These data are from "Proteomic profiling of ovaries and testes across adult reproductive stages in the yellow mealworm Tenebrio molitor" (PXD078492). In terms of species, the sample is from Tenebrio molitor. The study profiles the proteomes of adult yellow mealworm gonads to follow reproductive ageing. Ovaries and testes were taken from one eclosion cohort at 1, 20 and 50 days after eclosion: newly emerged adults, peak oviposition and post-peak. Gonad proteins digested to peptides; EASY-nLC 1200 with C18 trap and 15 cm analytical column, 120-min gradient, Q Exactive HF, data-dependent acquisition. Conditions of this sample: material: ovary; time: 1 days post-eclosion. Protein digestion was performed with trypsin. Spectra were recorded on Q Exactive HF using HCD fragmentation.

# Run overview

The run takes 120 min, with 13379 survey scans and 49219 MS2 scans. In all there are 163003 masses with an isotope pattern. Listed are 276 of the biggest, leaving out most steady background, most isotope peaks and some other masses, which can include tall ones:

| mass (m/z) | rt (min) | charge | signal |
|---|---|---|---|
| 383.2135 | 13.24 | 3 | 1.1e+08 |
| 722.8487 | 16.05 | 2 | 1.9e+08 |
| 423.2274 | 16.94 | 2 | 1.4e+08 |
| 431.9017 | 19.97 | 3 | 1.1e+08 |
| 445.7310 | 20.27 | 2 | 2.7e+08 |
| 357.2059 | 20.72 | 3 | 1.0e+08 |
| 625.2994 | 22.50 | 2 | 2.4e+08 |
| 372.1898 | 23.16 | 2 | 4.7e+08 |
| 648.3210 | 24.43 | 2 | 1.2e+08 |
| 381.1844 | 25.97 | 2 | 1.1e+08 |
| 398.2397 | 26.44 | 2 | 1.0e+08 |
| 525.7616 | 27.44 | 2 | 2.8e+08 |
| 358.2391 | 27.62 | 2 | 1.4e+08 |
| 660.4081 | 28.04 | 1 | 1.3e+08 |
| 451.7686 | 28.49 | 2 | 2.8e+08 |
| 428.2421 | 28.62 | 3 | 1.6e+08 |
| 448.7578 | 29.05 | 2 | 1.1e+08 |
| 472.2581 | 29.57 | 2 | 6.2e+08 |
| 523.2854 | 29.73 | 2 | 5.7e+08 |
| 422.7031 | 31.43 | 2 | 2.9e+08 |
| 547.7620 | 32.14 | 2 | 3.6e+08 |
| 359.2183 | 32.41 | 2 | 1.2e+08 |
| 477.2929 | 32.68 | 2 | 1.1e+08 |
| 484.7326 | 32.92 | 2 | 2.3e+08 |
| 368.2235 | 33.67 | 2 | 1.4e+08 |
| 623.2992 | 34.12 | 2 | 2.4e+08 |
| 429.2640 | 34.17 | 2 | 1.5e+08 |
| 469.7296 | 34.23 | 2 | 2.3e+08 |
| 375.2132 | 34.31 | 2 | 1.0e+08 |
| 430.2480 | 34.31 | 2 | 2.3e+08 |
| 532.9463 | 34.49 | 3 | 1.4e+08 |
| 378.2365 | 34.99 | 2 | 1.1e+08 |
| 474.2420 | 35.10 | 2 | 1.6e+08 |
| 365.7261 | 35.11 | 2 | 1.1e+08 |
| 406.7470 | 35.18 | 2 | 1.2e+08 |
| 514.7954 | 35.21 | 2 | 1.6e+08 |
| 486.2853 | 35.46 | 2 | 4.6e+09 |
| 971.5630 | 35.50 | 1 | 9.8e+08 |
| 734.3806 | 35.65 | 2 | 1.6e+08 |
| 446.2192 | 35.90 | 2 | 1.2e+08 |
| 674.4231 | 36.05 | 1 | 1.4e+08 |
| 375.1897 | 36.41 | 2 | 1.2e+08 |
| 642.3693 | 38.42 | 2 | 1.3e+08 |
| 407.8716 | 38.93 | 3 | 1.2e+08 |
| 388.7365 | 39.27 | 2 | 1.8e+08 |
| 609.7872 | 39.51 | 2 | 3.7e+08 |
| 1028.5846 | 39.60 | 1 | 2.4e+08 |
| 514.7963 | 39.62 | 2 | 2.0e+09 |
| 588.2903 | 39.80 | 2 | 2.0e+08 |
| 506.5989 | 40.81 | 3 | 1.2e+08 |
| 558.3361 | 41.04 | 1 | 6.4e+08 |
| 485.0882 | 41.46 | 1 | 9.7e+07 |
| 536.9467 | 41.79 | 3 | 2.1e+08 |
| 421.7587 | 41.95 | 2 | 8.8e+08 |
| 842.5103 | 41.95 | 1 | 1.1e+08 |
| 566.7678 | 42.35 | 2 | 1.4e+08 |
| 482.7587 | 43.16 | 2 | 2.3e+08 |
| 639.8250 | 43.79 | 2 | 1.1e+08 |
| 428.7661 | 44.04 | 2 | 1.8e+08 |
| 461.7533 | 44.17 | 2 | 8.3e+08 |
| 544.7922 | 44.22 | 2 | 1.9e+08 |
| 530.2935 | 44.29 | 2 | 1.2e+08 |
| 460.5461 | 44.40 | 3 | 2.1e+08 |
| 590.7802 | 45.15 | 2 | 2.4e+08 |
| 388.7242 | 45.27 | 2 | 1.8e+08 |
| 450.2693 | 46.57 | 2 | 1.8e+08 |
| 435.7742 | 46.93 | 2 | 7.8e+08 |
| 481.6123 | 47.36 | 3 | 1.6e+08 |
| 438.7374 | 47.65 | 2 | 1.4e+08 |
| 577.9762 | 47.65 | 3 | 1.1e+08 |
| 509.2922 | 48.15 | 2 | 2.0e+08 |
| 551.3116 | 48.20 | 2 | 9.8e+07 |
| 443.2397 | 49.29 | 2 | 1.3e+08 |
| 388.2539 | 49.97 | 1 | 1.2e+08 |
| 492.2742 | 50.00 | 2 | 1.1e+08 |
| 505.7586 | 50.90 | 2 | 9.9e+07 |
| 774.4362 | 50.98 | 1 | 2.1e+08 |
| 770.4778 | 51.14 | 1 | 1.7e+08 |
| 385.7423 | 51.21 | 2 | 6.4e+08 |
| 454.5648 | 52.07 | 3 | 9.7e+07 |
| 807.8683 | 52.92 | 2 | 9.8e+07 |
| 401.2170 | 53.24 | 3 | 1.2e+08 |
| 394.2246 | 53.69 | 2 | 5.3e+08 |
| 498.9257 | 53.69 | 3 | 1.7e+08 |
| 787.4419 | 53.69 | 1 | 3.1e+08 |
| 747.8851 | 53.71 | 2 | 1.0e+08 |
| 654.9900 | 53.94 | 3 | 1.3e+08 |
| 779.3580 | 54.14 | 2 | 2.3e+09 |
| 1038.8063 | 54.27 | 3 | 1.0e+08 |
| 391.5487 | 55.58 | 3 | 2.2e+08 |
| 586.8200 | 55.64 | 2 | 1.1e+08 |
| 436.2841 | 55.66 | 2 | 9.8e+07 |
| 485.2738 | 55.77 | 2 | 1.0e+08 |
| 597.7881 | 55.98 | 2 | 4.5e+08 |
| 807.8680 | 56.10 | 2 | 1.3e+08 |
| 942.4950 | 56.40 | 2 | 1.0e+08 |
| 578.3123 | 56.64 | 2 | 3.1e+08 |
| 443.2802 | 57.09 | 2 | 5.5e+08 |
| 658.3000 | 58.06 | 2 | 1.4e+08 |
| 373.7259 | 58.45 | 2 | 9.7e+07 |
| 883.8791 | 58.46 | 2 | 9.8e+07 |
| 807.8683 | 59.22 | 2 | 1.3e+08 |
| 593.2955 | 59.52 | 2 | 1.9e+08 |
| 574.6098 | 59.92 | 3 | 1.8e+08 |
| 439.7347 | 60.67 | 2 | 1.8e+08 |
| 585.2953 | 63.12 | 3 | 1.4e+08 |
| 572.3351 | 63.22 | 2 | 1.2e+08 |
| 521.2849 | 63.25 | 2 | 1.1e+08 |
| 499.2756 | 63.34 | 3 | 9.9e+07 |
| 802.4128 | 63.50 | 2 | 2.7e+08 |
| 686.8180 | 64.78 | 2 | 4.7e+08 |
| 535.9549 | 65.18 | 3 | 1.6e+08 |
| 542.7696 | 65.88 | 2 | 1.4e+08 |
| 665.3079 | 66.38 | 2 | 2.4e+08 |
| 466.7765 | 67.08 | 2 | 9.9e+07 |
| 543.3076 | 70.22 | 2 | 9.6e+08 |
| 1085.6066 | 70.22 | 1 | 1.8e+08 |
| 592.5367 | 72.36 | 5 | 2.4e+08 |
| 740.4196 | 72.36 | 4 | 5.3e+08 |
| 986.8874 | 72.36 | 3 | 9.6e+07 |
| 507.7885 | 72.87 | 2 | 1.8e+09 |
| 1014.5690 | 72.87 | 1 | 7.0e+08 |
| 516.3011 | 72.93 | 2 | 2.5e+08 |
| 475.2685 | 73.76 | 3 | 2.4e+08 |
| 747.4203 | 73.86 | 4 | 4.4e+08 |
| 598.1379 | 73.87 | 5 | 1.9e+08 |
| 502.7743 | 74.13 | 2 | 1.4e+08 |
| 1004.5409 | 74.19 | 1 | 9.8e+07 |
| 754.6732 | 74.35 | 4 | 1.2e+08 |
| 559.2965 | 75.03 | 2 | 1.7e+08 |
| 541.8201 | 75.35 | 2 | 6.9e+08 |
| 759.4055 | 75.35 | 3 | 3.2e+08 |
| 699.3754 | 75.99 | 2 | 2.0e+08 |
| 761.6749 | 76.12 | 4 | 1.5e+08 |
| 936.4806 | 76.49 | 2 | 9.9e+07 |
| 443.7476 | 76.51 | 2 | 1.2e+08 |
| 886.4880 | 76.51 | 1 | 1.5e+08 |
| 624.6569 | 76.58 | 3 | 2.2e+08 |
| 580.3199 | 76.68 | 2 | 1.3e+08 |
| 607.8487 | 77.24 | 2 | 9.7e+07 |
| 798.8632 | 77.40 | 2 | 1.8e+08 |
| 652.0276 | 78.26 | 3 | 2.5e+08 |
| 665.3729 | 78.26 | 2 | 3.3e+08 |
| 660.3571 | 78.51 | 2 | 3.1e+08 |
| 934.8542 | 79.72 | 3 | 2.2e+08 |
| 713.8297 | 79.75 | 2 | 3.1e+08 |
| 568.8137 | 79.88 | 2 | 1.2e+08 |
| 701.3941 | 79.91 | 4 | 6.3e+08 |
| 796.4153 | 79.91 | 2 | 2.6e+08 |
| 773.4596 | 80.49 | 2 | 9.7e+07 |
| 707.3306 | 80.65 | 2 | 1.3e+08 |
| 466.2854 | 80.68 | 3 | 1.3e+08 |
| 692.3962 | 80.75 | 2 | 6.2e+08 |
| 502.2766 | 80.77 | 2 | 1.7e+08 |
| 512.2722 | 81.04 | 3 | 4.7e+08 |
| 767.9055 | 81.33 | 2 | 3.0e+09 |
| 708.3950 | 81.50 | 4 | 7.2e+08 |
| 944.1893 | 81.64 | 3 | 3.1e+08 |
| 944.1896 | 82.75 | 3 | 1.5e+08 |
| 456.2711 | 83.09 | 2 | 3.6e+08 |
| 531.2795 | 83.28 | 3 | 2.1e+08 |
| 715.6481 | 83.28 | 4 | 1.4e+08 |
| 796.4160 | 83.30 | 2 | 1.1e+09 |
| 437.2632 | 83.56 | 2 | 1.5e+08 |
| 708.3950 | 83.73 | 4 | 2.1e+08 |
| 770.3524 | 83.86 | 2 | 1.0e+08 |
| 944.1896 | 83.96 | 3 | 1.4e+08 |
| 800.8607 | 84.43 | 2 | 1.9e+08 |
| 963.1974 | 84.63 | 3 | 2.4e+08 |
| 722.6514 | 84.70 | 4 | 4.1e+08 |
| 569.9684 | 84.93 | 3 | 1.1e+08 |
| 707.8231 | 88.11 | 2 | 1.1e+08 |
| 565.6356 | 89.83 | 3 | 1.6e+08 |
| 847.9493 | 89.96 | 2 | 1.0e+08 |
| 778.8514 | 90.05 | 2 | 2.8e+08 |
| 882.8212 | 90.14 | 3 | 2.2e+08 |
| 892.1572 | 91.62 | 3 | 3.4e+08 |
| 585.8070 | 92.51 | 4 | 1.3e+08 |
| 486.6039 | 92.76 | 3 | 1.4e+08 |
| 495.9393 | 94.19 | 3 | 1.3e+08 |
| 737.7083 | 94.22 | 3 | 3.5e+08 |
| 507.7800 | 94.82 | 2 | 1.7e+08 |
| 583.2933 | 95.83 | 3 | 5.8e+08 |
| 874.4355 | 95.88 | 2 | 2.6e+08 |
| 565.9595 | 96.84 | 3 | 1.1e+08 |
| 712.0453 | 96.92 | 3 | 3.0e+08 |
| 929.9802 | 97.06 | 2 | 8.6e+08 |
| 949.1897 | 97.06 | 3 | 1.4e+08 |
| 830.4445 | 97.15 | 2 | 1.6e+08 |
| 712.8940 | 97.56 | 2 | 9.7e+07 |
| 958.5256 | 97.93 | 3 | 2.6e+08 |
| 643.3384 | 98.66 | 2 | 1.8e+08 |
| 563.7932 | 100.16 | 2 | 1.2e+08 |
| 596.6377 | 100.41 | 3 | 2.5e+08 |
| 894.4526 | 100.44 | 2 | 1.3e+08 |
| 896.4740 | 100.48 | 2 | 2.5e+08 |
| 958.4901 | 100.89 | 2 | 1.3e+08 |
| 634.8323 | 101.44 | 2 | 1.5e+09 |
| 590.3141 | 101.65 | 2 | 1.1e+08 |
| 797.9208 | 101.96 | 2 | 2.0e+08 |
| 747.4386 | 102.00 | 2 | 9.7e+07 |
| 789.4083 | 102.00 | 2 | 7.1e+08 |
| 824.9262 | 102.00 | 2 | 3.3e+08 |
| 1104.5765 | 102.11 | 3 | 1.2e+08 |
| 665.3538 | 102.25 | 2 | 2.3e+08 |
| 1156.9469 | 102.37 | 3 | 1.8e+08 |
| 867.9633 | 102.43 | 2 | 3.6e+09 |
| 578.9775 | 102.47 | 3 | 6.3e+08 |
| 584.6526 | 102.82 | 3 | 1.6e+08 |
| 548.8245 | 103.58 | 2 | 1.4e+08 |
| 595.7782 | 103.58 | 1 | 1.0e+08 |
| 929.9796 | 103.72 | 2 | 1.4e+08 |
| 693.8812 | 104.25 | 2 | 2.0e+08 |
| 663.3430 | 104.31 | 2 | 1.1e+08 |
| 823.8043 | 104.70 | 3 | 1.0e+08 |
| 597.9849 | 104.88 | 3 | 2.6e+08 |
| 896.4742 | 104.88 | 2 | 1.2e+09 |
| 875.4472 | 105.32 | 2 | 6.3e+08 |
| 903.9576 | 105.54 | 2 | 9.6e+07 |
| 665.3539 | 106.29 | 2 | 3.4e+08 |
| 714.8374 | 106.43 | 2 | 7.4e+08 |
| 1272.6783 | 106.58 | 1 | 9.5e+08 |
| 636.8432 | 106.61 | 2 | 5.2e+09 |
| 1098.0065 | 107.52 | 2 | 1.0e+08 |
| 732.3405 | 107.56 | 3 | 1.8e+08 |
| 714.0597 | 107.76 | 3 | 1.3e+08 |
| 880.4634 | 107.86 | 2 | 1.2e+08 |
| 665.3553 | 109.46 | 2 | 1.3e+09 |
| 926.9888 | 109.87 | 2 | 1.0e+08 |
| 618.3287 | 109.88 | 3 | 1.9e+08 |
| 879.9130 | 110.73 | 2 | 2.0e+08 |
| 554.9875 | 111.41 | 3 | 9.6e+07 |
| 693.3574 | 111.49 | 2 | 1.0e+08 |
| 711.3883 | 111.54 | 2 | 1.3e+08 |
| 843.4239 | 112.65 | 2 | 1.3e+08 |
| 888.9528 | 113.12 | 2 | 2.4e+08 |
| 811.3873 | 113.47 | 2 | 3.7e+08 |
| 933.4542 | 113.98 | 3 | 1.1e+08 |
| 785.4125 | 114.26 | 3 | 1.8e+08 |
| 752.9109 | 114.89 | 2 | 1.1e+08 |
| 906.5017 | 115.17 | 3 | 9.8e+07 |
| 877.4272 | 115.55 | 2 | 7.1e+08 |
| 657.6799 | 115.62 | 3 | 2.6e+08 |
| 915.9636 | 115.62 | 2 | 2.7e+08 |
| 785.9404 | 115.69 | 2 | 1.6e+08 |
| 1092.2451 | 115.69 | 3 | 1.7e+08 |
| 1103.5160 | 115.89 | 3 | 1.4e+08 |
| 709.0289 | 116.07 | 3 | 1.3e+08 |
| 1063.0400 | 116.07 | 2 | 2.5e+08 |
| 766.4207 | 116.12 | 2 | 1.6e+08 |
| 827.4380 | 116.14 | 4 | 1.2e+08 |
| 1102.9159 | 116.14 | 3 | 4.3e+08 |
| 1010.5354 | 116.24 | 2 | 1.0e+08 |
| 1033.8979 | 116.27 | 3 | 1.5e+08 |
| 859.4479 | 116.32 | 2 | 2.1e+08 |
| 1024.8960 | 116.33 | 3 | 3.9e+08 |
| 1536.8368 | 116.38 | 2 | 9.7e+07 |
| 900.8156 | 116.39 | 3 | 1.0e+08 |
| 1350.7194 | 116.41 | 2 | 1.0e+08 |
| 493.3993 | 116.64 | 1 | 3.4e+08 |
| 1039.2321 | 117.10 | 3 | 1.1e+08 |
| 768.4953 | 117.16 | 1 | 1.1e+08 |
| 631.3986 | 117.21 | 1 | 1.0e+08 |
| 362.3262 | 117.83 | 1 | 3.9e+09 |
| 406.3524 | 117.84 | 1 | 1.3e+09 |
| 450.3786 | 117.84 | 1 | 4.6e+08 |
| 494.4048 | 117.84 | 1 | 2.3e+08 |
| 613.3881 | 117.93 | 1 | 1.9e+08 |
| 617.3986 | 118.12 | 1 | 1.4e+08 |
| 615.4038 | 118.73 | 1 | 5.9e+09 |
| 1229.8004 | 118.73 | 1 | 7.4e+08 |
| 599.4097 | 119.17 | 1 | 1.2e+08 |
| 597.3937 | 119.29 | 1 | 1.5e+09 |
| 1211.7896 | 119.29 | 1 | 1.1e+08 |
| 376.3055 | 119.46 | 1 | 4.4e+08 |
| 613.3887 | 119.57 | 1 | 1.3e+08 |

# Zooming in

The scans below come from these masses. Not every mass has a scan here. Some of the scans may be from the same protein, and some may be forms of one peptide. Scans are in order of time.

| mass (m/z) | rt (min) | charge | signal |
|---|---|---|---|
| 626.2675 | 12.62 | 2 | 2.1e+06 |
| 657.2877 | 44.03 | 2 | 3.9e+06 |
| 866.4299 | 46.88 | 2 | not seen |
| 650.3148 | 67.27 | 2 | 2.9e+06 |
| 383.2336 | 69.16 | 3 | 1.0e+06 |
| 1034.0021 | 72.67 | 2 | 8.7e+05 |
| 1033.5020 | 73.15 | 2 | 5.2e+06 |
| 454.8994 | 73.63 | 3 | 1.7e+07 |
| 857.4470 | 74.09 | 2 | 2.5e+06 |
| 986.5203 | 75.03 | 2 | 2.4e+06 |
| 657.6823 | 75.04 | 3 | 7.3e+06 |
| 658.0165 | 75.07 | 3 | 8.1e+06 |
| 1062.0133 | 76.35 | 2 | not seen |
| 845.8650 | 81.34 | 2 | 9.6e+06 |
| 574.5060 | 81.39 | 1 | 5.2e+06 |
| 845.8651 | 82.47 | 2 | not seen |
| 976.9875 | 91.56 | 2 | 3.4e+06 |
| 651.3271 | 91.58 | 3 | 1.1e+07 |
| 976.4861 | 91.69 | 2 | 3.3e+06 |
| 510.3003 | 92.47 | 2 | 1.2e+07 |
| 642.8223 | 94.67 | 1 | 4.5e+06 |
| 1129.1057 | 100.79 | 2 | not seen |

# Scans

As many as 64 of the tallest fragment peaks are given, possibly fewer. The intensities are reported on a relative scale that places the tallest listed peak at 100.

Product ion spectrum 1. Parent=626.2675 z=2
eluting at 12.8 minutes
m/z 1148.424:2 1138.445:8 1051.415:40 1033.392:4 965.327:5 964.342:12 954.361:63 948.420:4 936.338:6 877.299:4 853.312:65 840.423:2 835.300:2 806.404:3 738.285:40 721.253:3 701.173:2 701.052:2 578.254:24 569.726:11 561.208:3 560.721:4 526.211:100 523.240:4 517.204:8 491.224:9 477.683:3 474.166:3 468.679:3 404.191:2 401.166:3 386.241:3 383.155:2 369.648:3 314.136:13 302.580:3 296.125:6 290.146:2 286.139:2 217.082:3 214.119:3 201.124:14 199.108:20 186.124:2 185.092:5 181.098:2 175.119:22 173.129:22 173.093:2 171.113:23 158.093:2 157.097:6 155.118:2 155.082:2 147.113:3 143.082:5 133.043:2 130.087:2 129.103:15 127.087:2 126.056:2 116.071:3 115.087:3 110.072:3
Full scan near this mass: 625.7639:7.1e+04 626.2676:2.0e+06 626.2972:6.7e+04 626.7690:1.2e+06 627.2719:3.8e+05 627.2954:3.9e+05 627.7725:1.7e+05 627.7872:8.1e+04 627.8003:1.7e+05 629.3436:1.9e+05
Fragment assignments: y(1) 175.12 | y(2) 290.15 | y(3) 404.19 | y(4) 491.22 | y(5) 578.25 | y(6) 738.29 | y(6)++ 369.65 | y(7) 853.31 | y(8) 954.36 | y(8)++ 477.68 | y(9) 1051.42 | y(9)++ 526.21 | y(10) 1138.45 | y(10)++ 569.73 | b(2) 201.12 | y(1)-NH3 158.09 | y(6)-NH3 721.25 | y(7)-H2O 835.30 | y(8)-H2O++ 468.68 | y(9)-H2O++ 517.20 | y(10)-H2O++ 560.72 | y(10)-NH3++ 561.21 | a(2) 173.13 | internal SP-CO 157.10 | internal PT-CO 171.11 | internal PT-H2O 181.10 | internal SP 185.09 | internal PT 199.11 | internal TD 217.08 | internal SPT 286.14 | internal PTD-H2O 296.13 | internal PTD 314.14 | internal SPTD 401.17 | internal PTDC[Carbamidomethyl] 474.17 | imm. C(cam) 133.04
Possible peptides:
* ISPTDC[Carbamidomethyl]SSNDR [99%]
From: C1 family cathepsin F10 (A0A0B5ITV2)

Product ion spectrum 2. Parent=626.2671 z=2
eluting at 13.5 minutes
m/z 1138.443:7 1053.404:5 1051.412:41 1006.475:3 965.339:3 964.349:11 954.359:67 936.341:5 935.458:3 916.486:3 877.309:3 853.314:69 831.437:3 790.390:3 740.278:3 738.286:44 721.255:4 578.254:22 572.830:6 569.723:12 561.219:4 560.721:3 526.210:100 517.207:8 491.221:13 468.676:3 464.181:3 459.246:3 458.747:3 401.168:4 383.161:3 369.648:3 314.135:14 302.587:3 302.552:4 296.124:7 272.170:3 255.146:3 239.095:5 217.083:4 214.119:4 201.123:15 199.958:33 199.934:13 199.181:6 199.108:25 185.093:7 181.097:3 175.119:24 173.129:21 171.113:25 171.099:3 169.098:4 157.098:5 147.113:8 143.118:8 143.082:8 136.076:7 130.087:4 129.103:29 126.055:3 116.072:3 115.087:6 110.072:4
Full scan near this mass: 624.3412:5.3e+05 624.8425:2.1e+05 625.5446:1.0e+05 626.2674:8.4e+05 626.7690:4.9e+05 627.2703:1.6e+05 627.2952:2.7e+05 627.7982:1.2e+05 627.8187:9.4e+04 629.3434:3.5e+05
The same precursor as scan 1. Shared peaks include that scan's y(6), y(6)++, y(7), y(8), y(9), y(9)++, y(10) and y(10)++.
Fragment assignments: y(1) 175.12 | y(4) 491.22 | y(5) 578.25 | y(6) 738.29 | y(6)++ 369.65 | y(7) 853.31 | y(8) 954.36 | y(9) 1051.41 | y(9)++ 526.21 | y(10) 1138.44 | y(10)++ 569.72 | b(2) 201.12 | y(6)-NH3 721.26 | y(8)-H2O 936.34 | y(8)-H2O++ 468.68 | y(9)-H2O++ 517.21 | y(10)-H2O++ 560.72 | a(2) 173.13 | internal SP-CO 157.10 | internal PT-CO 171.11 | internal PT-H2O 181.10 | internal SP 185.09 | internal PT 199.11 | internal TD 217.08 | internal PTD-H2O 296.12 | internal PTD 314.14 | internal SPTD 401.17 | y(10)-H2O++ 13C 561.22
Possible peptides:
* ISPTDC[Carbamidomethyl]SSNDR [99%]
From: C1 family cathepsin F10 (A0A0B5ITV2)

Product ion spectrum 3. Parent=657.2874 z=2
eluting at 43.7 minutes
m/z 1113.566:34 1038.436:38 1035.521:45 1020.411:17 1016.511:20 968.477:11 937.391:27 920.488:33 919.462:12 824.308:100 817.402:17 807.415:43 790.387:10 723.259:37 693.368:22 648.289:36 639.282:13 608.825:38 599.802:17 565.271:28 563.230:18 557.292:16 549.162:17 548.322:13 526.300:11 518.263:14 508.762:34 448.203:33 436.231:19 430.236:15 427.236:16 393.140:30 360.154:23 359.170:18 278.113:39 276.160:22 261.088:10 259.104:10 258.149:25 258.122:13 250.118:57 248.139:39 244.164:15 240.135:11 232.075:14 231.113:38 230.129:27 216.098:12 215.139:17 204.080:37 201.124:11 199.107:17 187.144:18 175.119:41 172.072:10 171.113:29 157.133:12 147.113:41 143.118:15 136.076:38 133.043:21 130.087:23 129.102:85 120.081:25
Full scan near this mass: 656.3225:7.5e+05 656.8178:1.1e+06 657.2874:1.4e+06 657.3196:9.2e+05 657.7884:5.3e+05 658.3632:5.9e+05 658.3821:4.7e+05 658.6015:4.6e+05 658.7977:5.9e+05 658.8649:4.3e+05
Fragment assignments: y(1) 147.11 | y(4) 448.20 | y(5) 563.23 | y(6) 723.26 | y(7) 824.31 | y(8) 937.39 | y(1)-H2O 129.10 | y(1)-NH3 130.09 | b(2)-H2O 258.12 | b(2)-NH3 259.10 | b(3)-H2O 359.17 | b(3)-NH3 360.15 | b(9)-H2O 1020.41 | a(2) 248.14 | imm. F 120.08 | imm. C(cam) 133.04
Possible peptides:
* QFTITC[Carbamidomethyl]DGDEK [99%]
From: C1 family cathepsin F10 (A0A0B5ITV2)

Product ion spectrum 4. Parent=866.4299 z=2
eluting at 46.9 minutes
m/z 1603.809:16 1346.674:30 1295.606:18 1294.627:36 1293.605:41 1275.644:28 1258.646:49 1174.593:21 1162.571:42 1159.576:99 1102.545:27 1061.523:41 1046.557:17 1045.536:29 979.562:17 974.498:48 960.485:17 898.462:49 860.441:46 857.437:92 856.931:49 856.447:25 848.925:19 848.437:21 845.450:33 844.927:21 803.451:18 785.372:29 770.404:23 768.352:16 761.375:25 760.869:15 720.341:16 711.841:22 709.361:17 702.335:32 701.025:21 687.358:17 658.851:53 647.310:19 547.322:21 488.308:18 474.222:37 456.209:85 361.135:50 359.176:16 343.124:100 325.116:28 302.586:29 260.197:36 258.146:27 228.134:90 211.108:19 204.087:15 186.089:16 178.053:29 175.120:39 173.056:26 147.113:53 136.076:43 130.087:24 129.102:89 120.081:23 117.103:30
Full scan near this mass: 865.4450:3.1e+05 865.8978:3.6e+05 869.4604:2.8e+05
Fragment assignments: y(1) 147.11 | y(5) 547.32 | y(8) 860.44 | y(9) 974.50 | y(10) 1045.54 | y(11) 1102.55 | y(12) 1159.58 | y(13) 1258.65 | b(1) 173.06 | b(3) 361.14 | b(4) 474.22 | y(1)-H2O 129.10 | y(1)-NH3 130.09 | b(3)-H2O 343.12 | b(4)-H2O 456.21 | parent-H2O++ 857.44 | internal GGA 186.09
Possible peptides:
* [Carbamyl]-ESTLVGGANPTDKNSAK [90%]
From: C1 family cathepsin F10 (A0A0B5ITV2)

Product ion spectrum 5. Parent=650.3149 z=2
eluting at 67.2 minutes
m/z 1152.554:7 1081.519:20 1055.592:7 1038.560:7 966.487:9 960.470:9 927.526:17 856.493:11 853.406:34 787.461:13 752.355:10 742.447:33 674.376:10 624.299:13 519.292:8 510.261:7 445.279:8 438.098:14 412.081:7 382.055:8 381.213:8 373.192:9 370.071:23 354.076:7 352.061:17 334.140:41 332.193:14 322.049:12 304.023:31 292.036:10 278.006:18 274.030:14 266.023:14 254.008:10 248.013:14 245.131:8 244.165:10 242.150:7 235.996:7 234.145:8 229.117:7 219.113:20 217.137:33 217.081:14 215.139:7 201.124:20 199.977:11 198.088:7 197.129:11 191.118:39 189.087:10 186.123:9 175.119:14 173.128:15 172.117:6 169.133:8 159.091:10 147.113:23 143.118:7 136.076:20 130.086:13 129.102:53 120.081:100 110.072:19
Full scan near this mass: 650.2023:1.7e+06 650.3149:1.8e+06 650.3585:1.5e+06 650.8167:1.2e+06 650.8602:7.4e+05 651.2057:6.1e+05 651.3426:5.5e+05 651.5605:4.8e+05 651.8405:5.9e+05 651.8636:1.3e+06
Fragment assignments: y(1) 147.11 | y(2) 234.15 | y(3) 381.21 | y(4) 510.26 | y(5) 624.30 | y(6) 752.36 | y(7) 853.41 | y(8) 966.49 | y(9) 1081.52 | y(10) 1152.55 | b(2) 219.11 | b(3) 334.14 | y(1)-H2O 129.10 | y(1)-NH3 130.09 | a(2) 191.12 | imm. F 120.08
Possible peptides:
* FADLTQNEFSK [99%]
From: C1 family cathepsin F10 (A0A0B5ITV2)
Likely co-fragmented peptide: MLQANPSLLGQK (2+), giving b(2) 245.13 | y(3) 332.19 | b(3) 373.19 | y(4) 445.28 | y(7) 742.45 | y(8) 856.49 | y(9) 927.53

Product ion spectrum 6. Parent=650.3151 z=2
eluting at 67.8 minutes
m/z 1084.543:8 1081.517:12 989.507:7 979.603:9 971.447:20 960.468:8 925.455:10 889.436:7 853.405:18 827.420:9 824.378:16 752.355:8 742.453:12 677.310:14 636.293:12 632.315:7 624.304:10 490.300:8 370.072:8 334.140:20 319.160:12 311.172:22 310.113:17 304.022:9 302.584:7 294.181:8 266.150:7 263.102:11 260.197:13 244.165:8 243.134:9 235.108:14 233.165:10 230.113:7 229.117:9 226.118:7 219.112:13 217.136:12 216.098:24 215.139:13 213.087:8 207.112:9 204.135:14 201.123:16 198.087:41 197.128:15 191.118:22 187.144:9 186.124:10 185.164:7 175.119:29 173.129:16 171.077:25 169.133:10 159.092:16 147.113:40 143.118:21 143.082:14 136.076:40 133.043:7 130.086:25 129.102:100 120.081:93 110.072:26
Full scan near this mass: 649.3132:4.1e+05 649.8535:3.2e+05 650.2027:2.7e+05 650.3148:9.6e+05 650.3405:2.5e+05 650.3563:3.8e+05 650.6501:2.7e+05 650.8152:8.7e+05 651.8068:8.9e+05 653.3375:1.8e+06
Same precursor as scan 5. Recurring here: that scan's b(2), b(3), y(1), y(5), y(6), y(7) and y(9).
Fragment assignments: y(1) 147.11 | y(5) 624.30 | y(6) 752.36 | y(7) 853.41 | y(9) 1081.52 | b(2) 219.11 | b(3) 334.14 | y(1)-H2O 129.10 | y(1)-NH3 130.09 | a(2) 191.12 | imm. F 120.08
Possible peptides:
* FADLTQNEFSK [98%]
From: C1 family cathepsin F10 (A0A0B5ITV2)

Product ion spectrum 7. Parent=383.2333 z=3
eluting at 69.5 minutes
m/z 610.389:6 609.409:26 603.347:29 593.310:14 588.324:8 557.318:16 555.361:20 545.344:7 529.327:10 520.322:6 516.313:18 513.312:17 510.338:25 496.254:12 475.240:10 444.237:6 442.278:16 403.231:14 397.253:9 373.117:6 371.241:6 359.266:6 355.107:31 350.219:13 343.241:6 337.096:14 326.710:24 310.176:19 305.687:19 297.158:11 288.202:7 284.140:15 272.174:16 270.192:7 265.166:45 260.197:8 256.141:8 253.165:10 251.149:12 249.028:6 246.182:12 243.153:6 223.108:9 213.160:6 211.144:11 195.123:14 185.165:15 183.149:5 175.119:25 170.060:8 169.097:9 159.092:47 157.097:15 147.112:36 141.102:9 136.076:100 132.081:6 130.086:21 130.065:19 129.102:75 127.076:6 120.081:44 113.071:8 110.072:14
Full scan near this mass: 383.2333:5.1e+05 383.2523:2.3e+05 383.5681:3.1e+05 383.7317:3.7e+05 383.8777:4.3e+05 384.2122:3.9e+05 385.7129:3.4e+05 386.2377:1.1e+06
Fragment assignments: y(1) 147.11 | y(2) 246.18 | y(3) 359.27 | y(4) 545.34 | y(6)++ 403.23 | b(5) 603.35 | y(1)-H2O 129.10 | y(1)-NH3 130.09 | imm. Y 136.08 | imm. W 159.09
Possible peptides:
* KTLPYWIVK [70%]
From: C1 family cathepsin F10 (A0A0B5ITV2), if the peptide is right

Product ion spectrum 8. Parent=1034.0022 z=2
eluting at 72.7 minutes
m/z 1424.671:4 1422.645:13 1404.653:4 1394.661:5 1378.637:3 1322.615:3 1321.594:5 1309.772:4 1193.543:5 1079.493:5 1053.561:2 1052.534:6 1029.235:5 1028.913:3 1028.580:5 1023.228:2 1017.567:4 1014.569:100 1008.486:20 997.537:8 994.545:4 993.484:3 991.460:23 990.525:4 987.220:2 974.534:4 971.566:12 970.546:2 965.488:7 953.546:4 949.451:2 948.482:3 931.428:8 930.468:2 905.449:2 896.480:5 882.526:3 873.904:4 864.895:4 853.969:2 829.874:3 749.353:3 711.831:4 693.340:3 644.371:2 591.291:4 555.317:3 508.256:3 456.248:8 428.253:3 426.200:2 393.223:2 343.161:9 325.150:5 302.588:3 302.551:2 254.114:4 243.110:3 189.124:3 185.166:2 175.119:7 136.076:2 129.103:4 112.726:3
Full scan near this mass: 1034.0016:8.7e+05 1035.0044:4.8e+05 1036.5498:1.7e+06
Fragment assignments: y(2) 189.12 | y(7) 644.37 | b(5) 591.29 | b(7) 749.35 | b(10) 1079.49 | b(11) 1193.54 | b(12) 1321.59 | b(13) 1422.65 | b(13)++ 711.83 | b(13)-H2O 1404.65 | b(17)-H2O++ 873.90 | a(13) 1394.66 | imm. Y 136.08
Possible peptides:
* VYRGDGTC[Carbamidomethyl]GLNQTPSSAIVA as its M+1 isotope [90%]
From: C1 family cathepsin F10 (A0A0B5ITV2)

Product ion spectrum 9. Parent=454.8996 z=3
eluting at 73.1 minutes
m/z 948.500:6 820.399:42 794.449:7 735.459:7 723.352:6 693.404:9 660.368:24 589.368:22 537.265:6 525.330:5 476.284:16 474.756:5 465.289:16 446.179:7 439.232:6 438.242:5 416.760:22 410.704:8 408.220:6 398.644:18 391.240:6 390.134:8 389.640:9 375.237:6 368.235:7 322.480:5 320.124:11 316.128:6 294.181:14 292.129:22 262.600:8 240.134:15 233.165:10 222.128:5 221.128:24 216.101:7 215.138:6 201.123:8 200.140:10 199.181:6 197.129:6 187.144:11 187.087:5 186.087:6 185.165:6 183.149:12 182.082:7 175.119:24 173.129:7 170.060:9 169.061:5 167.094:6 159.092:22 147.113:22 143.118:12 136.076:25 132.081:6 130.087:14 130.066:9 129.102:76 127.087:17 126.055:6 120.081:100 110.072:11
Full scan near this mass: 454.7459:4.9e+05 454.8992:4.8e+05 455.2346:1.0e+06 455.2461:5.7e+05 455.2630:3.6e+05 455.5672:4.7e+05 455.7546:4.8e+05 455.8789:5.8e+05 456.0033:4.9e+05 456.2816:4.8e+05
Fragment assignments: y(1) 147.11 | y(2) 294.18 | y(3) 408.22 | y(4) 537.27 | y(5) 723.35 | y(6) 820.40 | y(6)++ 410.70 | y(7) 948.50 | y(7)++ 474.76 | y(1)-H2O 129.10 | y(1)-NH3 130.09 | imm. F 120.08 | imm. W 159.09
Possible peptides:
* VWEKPWENFK [99%]
From: C1 family cathepsin F10 (A0A0B5ITV2)

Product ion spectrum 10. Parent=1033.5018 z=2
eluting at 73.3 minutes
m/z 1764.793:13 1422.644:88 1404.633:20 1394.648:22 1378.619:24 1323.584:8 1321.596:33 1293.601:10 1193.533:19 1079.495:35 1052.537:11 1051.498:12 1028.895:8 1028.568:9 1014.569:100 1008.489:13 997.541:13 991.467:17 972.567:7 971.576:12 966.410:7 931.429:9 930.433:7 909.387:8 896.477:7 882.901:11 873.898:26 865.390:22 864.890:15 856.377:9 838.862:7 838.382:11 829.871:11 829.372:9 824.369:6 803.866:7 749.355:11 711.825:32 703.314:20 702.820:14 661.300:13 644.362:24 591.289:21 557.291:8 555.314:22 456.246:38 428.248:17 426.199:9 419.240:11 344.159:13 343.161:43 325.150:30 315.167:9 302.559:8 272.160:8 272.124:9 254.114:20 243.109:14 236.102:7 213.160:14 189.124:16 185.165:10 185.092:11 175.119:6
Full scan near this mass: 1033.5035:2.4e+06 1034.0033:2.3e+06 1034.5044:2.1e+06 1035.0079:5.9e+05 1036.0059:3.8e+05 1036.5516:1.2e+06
Fragment assignments: y(2) 189.12 | y(7) 644.36 | b(3) 419.24 | b(5) 591.29 | b(7) 749.36 | b(8) 909.39 | b(9) 966.41 | b(10) 1079.50 | b(11) 1193.53 | b(12) 1321.60 | b(12)++ 661.30 | b(13) 1422.64 | b(13)++ 711.83 | b(15)++ 803.87 | b(17) 1764.79 | b(17)++ 882.90 | b(13)-H2O 1404.63 | b(13)-H2O++ 702.82 | b(13)-NH3++ 703.31 | b(16)-H2O++ 838.38 | b(16)-NH3++ 838.86 | b(17)-H2O++ 873.90 | b(18)-H2O++ 930.43 | a(10) 1051.50 | a(12) 1293.60 | a(13) 1394.65 | internal PS 185.09 | internal IV-CO 185.17 | internal IV 213.16 | internal NQ 243.11 | internal PSS-H2O 254.11 | internal PSS 272.12 | internal SAI 272.16 | internal PSSA 343.16 | internal NQT 344.16 | internal PSSAI 456.25 | internal PSSAIV 555.31
Possible peptides:
* VYRGDGTC[Carbamidomethyl]GLNQTPSSAIVA [99%]
From: C1 family cathepsin F10 (A0A0B5ITV2)

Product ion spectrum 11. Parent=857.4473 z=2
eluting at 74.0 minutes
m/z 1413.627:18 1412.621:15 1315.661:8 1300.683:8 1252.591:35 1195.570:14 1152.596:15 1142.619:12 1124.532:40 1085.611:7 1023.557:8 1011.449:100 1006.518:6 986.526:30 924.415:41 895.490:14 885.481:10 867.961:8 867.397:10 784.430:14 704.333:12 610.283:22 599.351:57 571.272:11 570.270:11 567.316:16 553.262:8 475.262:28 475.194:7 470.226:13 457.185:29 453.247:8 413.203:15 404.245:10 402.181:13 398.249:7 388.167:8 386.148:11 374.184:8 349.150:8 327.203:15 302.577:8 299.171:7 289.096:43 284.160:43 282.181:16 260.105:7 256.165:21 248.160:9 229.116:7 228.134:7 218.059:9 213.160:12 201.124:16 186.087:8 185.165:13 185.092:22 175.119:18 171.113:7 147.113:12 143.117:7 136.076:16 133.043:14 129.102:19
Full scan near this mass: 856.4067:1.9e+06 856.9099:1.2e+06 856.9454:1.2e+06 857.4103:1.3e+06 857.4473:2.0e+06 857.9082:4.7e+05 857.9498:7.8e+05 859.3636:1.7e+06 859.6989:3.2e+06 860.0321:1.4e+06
Fragment assignments: y(1) 147.11 | y(2) 248.16 | y(4) 404.25 | y(5) 567.32 | y(9) 895.49 | y(10) 1023.56 | y(11) 1152.60 | y(12) 1315.66 | b(2) 213.16 | b(3) 327.20 | y(1)-H2O 129.10 | y(10)-NH3 1006.52 | a(2) 185.17 | imm. Y 136.08
Possible peptides:
* VLNAYEQGTAVYGVTK as its M+1 isotope [90%]
From: C1 family cathepsin F10 (A0A0B5ITV2)

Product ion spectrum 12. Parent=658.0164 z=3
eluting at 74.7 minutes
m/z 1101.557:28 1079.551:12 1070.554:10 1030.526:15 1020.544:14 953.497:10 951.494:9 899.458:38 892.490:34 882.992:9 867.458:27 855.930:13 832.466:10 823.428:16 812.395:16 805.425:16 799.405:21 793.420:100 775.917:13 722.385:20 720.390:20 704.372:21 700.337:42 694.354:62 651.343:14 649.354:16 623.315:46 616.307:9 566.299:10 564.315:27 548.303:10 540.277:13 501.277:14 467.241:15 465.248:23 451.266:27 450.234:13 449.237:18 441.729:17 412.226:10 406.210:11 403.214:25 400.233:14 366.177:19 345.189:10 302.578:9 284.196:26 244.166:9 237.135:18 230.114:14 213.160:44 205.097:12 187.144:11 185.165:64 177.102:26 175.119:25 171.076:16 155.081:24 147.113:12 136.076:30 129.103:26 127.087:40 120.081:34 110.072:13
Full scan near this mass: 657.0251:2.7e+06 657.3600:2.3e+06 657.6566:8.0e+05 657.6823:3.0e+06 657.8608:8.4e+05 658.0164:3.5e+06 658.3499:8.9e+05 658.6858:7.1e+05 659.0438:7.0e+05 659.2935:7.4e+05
Fragment assignments: y(1) 175.12 | y(3) 451.27 | y(4) 566.30 | y(5) 623.32 | y(6) 694.35 | y(7) 793.42 | y(8) 892.49 | y(9) 1020.54 | y(13)++ 704.37 | b(2) 237.14 | b(3) 366.18 | b(4) 465.25 | b(5) 564.32 | b(6) 651.34 | b(7) 722.39 | b(8) 823.43 | b(9) 951.49 | b(10) 1079.55 | b(10)++ 540.28 | b(8)-H2O 805.43 | b(8)-H2O++ 403.21 | b(9)-H2O++ 467.24 | internal TQ 230.11 | imm. H 110.07 | imm. Y 136.08
Possible peptides:
* VHEVVSATQQVVAGDIYR as its M+1 isotope [99%]
From: C1 family cathepsin F10 (A0A0B5ITV2)

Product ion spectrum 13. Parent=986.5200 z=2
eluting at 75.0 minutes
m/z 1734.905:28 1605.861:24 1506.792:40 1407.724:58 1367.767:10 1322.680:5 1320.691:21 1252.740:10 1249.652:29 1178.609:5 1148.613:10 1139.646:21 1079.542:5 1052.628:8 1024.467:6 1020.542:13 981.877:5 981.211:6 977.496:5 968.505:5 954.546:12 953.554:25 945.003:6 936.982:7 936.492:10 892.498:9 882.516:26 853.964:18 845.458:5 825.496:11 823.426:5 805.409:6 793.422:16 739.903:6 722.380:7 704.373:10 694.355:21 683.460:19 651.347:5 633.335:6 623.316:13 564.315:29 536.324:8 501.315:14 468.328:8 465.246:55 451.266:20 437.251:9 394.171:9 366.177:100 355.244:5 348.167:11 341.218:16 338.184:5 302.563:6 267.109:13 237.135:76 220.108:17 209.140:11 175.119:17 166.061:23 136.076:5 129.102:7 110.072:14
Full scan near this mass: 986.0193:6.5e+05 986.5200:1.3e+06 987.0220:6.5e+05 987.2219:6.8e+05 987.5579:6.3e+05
Fragment assignments: y(1) 175.12 | y(2) 338.18 | y(3) 451.27 | y(5) 623.32 | y(6) 694.36 | y(7) 793.42 | y(8) 892.50 | y(9) 1020.54 | y(10) 1148.61 | y(11) 1249.65 | y(12) 1320.69 | y(13) 1407.72 | y(13)++ 704.37 | y(14) 1506.79 | y(15) 1605.86 | y(16) 1734.91 | y(17)++ 936.49 | b(2) 237.14 | b(3) 366.18 | b(4) 465.25 | b(5) 564.32 | b(6) 651.35 | b(7) 722.38 | b(8) 823.43 | b(10) 1079.54 | b(11) 1178.61 | b(3)-H2O 348.17 | b(6)-H2O 633.34 | a(2) 209.14 | a(4) 437.25 | a(5) 536.32 | parent-NH3++ 977.50 | internal HE 267.11 | imm. H 110.07 | imm. Y 136.08
Possible peptides:
* VHEVVSATQQVVAGDIYR as its M+1 isotope [99%]
From: C1 family cathepsin F10 (A0A0B5ITV2)

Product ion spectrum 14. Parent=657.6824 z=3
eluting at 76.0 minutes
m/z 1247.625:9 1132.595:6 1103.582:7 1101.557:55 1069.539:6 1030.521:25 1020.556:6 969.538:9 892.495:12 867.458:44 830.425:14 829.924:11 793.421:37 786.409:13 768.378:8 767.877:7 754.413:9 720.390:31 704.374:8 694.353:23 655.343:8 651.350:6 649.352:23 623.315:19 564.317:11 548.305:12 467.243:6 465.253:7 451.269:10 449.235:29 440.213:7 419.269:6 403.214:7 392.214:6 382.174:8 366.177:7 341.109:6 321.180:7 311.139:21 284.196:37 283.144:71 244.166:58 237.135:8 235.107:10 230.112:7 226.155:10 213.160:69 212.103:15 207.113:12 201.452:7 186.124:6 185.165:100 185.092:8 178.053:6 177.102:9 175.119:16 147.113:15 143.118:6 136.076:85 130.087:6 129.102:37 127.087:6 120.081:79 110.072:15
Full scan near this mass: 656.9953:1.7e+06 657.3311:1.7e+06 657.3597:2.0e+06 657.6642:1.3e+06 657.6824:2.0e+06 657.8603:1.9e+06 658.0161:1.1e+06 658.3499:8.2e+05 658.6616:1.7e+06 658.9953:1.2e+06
Fragment assignments: y(1) 175.12 | y(3) 451.27 | y(5) 623.32 | y(6) 694.35 | y(7) 793.42 | y(8) 892.50 | y(9) 1020.56 | y(13)++ 704.37 | b(2) 237.14 | b(3) 366.18 | b(4) 465.25 | b(5) 564.32 | b(6) 651.35 | b(8)-H2O++ 403.21 | b(9)-H2O++ 467.24 | imm. H 110.07 | imm. Y 136.08
Possible peptides:
* VHEVVSATQQVVAGDIYR [99%]
From: C1 family cathepsin F10 (A0A0B5ITV2)
Likely co-fragmented peptide: VIAYFATVGASSK (2+), giving y(1) 147.11 | b(2) 213.16 | b(3) 284.20 | y(3) 321.18 | y(4) 392.21 | y(5) 449.24 | y(6) 548.31 | y(7) 649.35 | y(8) 720.39 | y(9) 867.46 | y(10) 1030.52 | y(11) 1101.56

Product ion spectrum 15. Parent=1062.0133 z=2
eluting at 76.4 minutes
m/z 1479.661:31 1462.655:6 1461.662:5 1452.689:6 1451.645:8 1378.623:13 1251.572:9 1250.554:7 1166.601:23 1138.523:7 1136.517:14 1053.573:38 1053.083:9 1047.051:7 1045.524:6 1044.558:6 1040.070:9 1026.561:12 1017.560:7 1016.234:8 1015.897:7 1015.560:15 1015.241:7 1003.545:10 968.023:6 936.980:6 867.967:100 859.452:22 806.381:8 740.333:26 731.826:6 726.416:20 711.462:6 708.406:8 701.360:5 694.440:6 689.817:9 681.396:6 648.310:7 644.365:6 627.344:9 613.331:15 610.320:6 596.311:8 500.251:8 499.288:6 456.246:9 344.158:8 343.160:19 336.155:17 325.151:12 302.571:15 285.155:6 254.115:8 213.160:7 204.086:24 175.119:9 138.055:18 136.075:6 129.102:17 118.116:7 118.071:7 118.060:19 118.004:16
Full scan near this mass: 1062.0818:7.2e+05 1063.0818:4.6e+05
Fragment assignments: y(7) 644.37 | b(5) 648.31 | b(7) 806.38 | b(10) 1136.52 | b(11) 1250.55 | b(12) 1378.62 | b(12)++ 689.82 | b(13) 1479.66 | b(13)++ 740.33 | b(13)-H2O 1461.66 | b(13)-NH3 1462.66 | b(13)-NH3++ 731.83 | a(1) 129.10 | internal GLN 285.16 | internal PSSA 343.16 | internal NQT 344.16 | internal PSSAI 456.25 | imm. Y 136.08
Possible peptides:
* [Carbamidomethyl]-VYRGDGTC[Carbamidomethyl]GLNQTPSSAIVA [30%]
* VYRGD[Carbamidomethyl]GTC[Carbamidomethyl]GLNQTPSSAIVA [5%]
Positional isomers that this scan does not fully resolve.
From: C1 family cathepsin F10 (A0A0B5ITV2), if the peptide is right

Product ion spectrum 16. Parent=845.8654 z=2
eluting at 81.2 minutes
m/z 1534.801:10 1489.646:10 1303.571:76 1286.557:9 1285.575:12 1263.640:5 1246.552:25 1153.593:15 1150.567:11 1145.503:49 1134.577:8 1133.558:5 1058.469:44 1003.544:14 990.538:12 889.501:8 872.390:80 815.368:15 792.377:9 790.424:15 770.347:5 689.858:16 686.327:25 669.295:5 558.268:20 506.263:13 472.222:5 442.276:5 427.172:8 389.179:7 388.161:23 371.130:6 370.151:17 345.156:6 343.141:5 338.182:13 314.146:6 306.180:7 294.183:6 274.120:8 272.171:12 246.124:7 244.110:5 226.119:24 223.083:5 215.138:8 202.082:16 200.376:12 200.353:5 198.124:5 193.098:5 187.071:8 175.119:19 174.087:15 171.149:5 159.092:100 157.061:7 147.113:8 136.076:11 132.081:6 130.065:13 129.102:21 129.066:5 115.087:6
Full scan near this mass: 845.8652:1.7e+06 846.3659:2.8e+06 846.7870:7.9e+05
Fragment assignments: y(1) 175.12 | y(2) 338.18 | y(4) 558.27 | y(5) 686.33 | y(6) 815.37 | y(7) 872.39 | y(8) 1058.47 | y(9) 1145.50 | y(10) 1246.55 | y(11) 1303.57 | y(12) 1489.65 | b(2) 202.08 | b(3) 388.16 | y(5)-NH3 669.30 | b(3)-H2O 370.15 | b(4)-H2O 427.17 | a(2) 174.09 | internal GE 187.07 | internal WG 244.11 | internal SW-CO 246.12 | internal SW 274.12 | internal WGT 345.16 | imm. Y 136.08 | imm. W 159.09
Possible peptides:
* NSWGTSWGEQGYYR [99%]
From: C1 family cathepsin F10 (A0A0B5ITV2)

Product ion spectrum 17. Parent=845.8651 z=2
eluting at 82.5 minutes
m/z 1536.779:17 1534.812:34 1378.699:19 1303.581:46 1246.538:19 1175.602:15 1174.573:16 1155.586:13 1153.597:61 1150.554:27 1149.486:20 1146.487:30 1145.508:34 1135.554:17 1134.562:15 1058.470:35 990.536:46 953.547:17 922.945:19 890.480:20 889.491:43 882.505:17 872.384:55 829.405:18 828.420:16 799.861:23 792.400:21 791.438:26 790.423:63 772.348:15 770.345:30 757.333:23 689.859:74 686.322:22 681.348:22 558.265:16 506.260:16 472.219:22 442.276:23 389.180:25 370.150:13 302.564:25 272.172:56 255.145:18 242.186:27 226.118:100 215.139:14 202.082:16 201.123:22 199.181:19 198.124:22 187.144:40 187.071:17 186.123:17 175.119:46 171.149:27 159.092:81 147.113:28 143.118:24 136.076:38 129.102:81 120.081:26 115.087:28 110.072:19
Same precursor as scan 16. Shared peaks include scan 16's y(1), y(4), y(5), y(7), y(8), y(9), y(10) and y(11).
Fragment assignments: y(1) 175.12 | y(4) 558.27 | y(5) 686.32 | y(7) 872.38 | y(8) 1058.47 | y(9) 1145.51 | y(10) 1246.54 | y(11) 1303.58 | b(2) 202.08 | b(3)-H2O 370.15 | imm. Y 136.08 | imm. W 159.09
Possible peptides:
* NSWGTSWGEQGYYR [99%]
From: C1 family cathepsin F10 (A0A0B5ITV2)

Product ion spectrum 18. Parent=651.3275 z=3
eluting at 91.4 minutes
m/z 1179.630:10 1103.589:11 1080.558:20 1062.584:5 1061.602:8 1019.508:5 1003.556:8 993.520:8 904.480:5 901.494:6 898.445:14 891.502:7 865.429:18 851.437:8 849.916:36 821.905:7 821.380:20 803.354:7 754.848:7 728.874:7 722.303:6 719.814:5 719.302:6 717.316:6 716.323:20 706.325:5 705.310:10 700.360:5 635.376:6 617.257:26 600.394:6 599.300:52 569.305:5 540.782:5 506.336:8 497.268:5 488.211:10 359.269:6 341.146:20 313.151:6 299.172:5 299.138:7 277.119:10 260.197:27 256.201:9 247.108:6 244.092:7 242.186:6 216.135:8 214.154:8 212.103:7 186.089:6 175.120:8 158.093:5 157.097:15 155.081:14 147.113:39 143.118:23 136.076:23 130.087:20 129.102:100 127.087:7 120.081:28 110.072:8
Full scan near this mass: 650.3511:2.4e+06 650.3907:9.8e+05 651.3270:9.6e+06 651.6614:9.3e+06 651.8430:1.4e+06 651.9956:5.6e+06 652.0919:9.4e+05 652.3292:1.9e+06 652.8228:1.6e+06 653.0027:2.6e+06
Fragment assignments: y(1) 147.11 | y(2) 260.20 | y(3) 359.27 | y(4) 506.34 | y(5) 635.38 | y(7) 865.43 | y(8) 993.52 | y(8)++ 497.27 | y(9) 1080.56 | y(9)++ 540.78 | y(10) 1179.63 | y(15)++ 849.92 | y(16)++ 898.45 | y(16)+++ 599.30 | b(2) 157.10 | y(1)-NH3 130.09 | y(2)-H2O 242.19 | a(2) 129.10 | internal PG-CO 127.09 | internal PG 155.08 | internal PGG 212.10 | internal SK 216.14 | internal GGE 244.09 | internal EF 277.12 | internal PGGE 341.15 | internal PGGEF 488.21 | internal PGGEFE 617.26 | imm. F 120.08
Possible peptides:
* GVPGGEFEVSKDDEFVIK [99%]
From: C1 family cathepsin F10 (A0A0B5ITV2)

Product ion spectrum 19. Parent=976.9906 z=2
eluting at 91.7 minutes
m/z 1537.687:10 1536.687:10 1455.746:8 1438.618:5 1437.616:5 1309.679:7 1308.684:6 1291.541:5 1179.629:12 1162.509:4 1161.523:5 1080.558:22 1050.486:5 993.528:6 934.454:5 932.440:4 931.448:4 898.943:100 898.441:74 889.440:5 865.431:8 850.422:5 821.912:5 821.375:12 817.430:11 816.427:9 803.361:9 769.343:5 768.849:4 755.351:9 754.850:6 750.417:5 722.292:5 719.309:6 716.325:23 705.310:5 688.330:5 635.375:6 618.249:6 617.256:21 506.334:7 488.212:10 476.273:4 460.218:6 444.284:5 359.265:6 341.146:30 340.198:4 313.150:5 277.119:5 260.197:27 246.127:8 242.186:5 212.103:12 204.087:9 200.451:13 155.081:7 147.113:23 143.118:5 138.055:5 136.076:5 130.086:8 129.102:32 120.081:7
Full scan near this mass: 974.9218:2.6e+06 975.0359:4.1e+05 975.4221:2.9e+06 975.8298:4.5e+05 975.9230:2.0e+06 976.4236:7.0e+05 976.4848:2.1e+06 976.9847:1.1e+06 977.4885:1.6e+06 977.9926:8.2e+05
Fragment assignments: y(1) 147.11 | y(2) 260.20 | y(3) 359.27 | y(4) 506.33 | y(5) 635.38 | y(7) 865.43 | y(8) 993.53 | y(9) 1080.56 | y(10) 1179.63 | y(12) 1455.75 | y(16)++ 898.44 | y(1)-NH3 130.09 | y(2)-H2O 242.19 | y(16)-H2O++ 889.44 | a(2) 129.10 | internal PGG 212.10 | internal PGGE 341.15 | internal PGGEF 488.21 | internal PGGEFE 617.26 | imm. F 120.08 | y(16)++ 13C 898.94
Possible peptides:
* GVPGGEFEVSKDDEFVIK as its M+1 isotope [99%]
From: C1 family cathepsin F10 (A0A0B5ITV2)

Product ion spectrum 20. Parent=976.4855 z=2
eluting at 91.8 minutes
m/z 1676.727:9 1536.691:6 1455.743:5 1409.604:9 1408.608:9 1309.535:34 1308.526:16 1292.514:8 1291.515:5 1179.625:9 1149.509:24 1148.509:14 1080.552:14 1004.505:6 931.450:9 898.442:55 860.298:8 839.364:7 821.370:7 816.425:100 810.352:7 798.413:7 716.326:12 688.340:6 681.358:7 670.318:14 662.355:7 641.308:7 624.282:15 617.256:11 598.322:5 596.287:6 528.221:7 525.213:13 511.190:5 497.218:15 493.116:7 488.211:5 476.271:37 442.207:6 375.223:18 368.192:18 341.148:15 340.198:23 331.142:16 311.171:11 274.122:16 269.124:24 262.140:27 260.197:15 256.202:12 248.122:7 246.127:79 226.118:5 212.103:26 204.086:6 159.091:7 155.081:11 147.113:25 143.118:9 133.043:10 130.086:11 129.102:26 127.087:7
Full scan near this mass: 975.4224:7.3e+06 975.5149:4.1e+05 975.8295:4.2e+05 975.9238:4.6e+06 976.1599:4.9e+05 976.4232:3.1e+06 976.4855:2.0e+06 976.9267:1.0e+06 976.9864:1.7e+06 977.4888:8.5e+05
Same neutral mass as scan 18, in a different charge state and at about the same time. The peaks in common include that scan's y(1), y(2), y(9), y(10) and y(16)++.
Fragment assignments: y(1) 147.11 | y(2) 260.20 | y(9) 1080.55 | y(10) 1179.63 | y(12) 1455.74 | y(16)++ 898.44 | b(4) 311.17 | b(5) 368.19 | y(1)-NH3 130.09 | a(2) 129.10 | a(5) 340.20
Possible peptides:
* GVPGGEFEVSKDDEFVIK [90%]
From: C1 family cathepsin F10 (A0A0B5ITV2)
Likely co-fragmented peptide: C[Carbamidomethyl]IGPNVC[Carbamidomethyl]GC[Carbamidomethyl]DPGWTLDK (2+), giving y(2) 262.14 | b(2) 274.12 | b(3) 331.14 | y(3) 375.22 | y(4) 476.27 | b(6) 641.31 | y(5) 662.36 | y(7) 816.43 | y(8) 931.45 | y(10) 1148.51 | y(11) 1308.53

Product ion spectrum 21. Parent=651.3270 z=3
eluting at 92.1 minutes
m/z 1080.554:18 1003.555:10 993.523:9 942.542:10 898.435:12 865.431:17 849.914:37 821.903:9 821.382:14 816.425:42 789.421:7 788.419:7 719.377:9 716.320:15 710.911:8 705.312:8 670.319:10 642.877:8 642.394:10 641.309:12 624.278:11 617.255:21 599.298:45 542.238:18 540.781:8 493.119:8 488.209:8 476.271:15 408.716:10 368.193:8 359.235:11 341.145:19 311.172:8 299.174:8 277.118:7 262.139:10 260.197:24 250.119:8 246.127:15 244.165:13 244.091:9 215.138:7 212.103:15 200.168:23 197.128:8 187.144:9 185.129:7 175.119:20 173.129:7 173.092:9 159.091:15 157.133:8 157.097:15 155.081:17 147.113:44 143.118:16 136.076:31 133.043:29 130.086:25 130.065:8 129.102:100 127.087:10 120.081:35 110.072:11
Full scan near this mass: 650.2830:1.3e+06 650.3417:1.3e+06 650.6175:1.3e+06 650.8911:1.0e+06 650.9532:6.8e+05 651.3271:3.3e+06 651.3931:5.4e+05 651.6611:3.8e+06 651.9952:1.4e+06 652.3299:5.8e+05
Same precursor as scan 18. Recurring here: that scan's y(2), y(7), y(8), y(9), y(9)++, y(15)++, y(16)++ and y(16)+++.
Fragment assignments: y(1) 147.11 | y(2) 260.20 | y(7) 865.43 | y(8) 993.52 | y(9) 1080.55 | y(9)++ 540.78 | y(15)++ 849.91 | y(16)++ 898.44 | y(16)+++ 599.30 | b(2) 157.10 | b(4) 311.17 | b(5) 368.19 | y(1)-NH3 130.09 | a(2) 129.10 | internal PGG 212.10 | internal GGE 244.09 | internal PGGE 341.15 | internal PGGEFE 617.26 | imm. F 120.08
Possible peptides:
* GVPGGEFEVSKDDEFVIK [99%]
From: C1 family cathepsin F10 (A0A0B5ITV2)

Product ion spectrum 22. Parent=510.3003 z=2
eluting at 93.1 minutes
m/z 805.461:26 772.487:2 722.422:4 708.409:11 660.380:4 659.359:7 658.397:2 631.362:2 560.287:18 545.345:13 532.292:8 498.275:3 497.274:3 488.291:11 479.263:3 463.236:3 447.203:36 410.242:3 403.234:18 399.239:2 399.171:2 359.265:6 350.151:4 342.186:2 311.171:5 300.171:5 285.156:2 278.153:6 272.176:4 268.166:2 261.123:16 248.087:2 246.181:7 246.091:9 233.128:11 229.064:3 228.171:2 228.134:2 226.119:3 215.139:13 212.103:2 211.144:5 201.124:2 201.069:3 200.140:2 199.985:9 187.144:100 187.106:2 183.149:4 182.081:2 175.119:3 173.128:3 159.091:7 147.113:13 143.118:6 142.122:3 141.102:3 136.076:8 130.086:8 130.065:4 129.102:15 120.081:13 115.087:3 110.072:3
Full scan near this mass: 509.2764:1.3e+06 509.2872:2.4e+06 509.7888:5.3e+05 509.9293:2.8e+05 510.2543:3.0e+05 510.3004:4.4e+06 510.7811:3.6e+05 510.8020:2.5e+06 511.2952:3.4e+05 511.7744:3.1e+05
Fragment assignments: y(1) 147.11 | y(2) 246.18 | y(3) 359.27 | y(4) 545.35 | y(5) 708.41 | y(6) 805.46 | y(6)++ 403.23 | b(2) 215.14 | y(1)-H2O 129.10 | y(1)-NH3 130.09 | y(2)-H2O 228.17 | a(2) 187.14 | internal LP-CO 183.15 | internal LP 211.14 | internal PY-CO 233.13 | internal PY 261.12 | internal WI-CO 272.18 | internal WI 300.17 | internal YW 350.15 | internal WIV 399.24 | internal PYW 447.20 | internal YWI 463.24 | internal LPYW 560.29 | internal PYWIV 659.36 | imm. Y 136.08 | imm. W 159.09
Possible peptides:
* TLPYWIVK [99%]
From: C1 family cathepsin F10 (A0A0B5ITV2)

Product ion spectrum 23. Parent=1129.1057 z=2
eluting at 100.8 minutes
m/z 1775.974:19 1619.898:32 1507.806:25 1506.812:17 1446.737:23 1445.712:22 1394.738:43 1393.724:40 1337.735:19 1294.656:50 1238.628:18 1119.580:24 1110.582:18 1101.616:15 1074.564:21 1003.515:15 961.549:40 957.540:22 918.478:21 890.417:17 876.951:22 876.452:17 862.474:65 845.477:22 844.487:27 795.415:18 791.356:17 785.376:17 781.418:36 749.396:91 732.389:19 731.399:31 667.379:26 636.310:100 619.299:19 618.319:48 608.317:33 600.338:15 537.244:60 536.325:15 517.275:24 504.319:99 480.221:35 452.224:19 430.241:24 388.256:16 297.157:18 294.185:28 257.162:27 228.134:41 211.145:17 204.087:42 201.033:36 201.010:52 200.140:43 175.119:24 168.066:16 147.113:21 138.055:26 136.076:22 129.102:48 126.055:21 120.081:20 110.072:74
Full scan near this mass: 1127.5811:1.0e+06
Fragment assignments: y(1) 147.11 | y(2) 294.19 | y(4) 504.32 | y(5) 667.38 | y(6) 781.42 | y(7) 918.48 | y(9) 1074.56 | y(11) 1294.66 | y(12) 1393.72 | y(13) 1506.81 | y(14) 1619.90 | y(16) 1775.97 | b(2) 228.13 | b(4) 480.22 | b(5) 537.24 | b(6) 636.31 | b(7) 749.40 | b(8) 862.47 | b(9) 961.55 | b(13) 1337.74 | b(16)++ 876.45 | y(1)-H2O 129.10 | a(2) 200.14 | a(4) 452.22 | a(6) 608.32 | parent-NH3++ 1119.58 | internal PL 211.15 | imm. H 110.07 | imm. F 120.08 | imm. Y 136.08 | b(16)++ 13C 876.95 | y(12) 13C 1394.74 | y(13) 13C 1507.81
Possible peptides:
* NLDHGVLIVGYGVHNYPLFK as its M+2 isotope [99%]
From: C1 family cathepsin F10 (A0A0B5ITV2)

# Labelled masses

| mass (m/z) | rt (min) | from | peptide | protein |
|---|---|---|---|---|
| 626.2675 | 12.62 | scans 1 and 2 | ISPTDC[Carbamidomethyl]SSNDR | C1 family cathepsin F10 (A0A0B5ITV2) |
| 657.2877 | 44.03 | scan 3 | QFTITC[Carbamidomethyl]DGDEK | C1 family cathepsin F10 (A0A0B5ITV2) |
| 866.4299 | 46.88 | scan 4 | [Carbamyl]-ESTLVGGANPTDKNSAK | C1 family cathepsin F10 (A0A0B5ITV2) |
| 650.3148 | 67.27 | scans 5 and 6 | FADLTQNEFSK | C1 family cathepsin F10 (A0A0B5ITV2) |
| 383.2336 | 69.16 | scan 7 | KTLPYWIVK (uncertain) | C1 family cathepsin F10 (A0A0B5ITV2), if the peptide is right |
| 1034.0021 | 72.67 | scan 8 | VYRGDGTC[Carbamidomethyl]GLNQTPSSAIVA as its M+1 isotope | C1 family cathepsin F10 (A0A0B5ITV2) |
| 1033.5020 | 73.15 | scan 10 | VYRGDGTC[Carbamidomethyl]GLNQTPSSAIVA | C1 family cathepsin F10 (A0A0B5ITV2) |
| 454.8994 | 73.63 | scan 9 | VWEKPWENFK | C1 family cathepsin F10 (A0A0B5ITV2) |
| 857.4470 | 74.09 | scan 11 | VLNAYEQGTAVYGVTK as its M+1 isotope | C1 family cathepsin F10 (A0A0B5ITV2) |
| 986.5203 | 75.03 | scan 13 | VHEVVSATQQVVAGDIYR as its M+1 isotope | C1 family cathepsin F10 (A0A0B5ITV2) |
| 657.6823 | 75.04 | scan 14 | VHEVVSATQQVVAGDIYR | C1 family cathepsin F10 (A0A0B5ITV2) |
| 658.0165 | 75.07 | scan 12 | VHEVVSATQQVVAGDIYR as its M+1 isotope | C1 family cathepsin F10 (A0A0B5ITV2) |
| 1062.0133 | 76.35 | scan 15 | [Carbamidomethyl]-VYRGDGTC[Carbamidomethyl]GLNQTPSSAIVA (only a guess) | C1 family cathepsin F10 (A0A0B5ITV2), if the peptide is right |
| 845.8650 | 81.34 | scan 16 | NSWGTSWGEQGYYR | C1 family cathepsin F10 (A0A0B5ITV2) |
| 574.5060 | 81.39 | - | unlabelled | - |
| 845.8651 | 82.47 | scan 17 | NSWGTSWGEQGYYR | C1 family cathepsin F10 (A0A0B5ITV2) |
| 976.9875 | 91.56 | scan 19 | GVPGGEFEVSKDDEFVIK as its M+1 isotope | C1 family cathepsin F10 (A0A0B5ITV2) |
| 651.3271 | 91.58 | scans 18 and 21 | GVPGGEFEVSKDDEFVIK | C1 family cathepsin F10 (A0A0B5ITV2) |
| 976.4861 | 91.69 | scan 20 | GVPGGEFEVSKDDEFVIK | C1 family cathepsin F10 (A0A0B5ITV2) |
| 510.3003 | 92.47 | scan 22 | TLPYWIVK | C1 family cathepsin F10 (A0A0B5ITV2) |
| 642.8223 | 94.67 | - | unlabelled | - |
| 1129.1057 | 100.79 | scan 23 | NLDHGVLIVGYGVHNYPLFK as its M+2 isotope | C1 family cathepsin F10 (A0A0B5ITV2) |

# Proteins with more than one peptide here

- Scans 1, 2, 3, 4, 5, 6, 8, 9, 10, 11, 12, 13, 14, 16, 17, 18, 19, 20, 21, 22 and 23: 12 peptides of C1 family cathepsin F10 (A0A0B5ITV2). These scans cover residues 674-690, 735-745, 766-786, 800-817, 838-855, 968-994, 1177-1196 and 1198-1239 of its 1239 residues. Scans 7 and 15 may belong here too.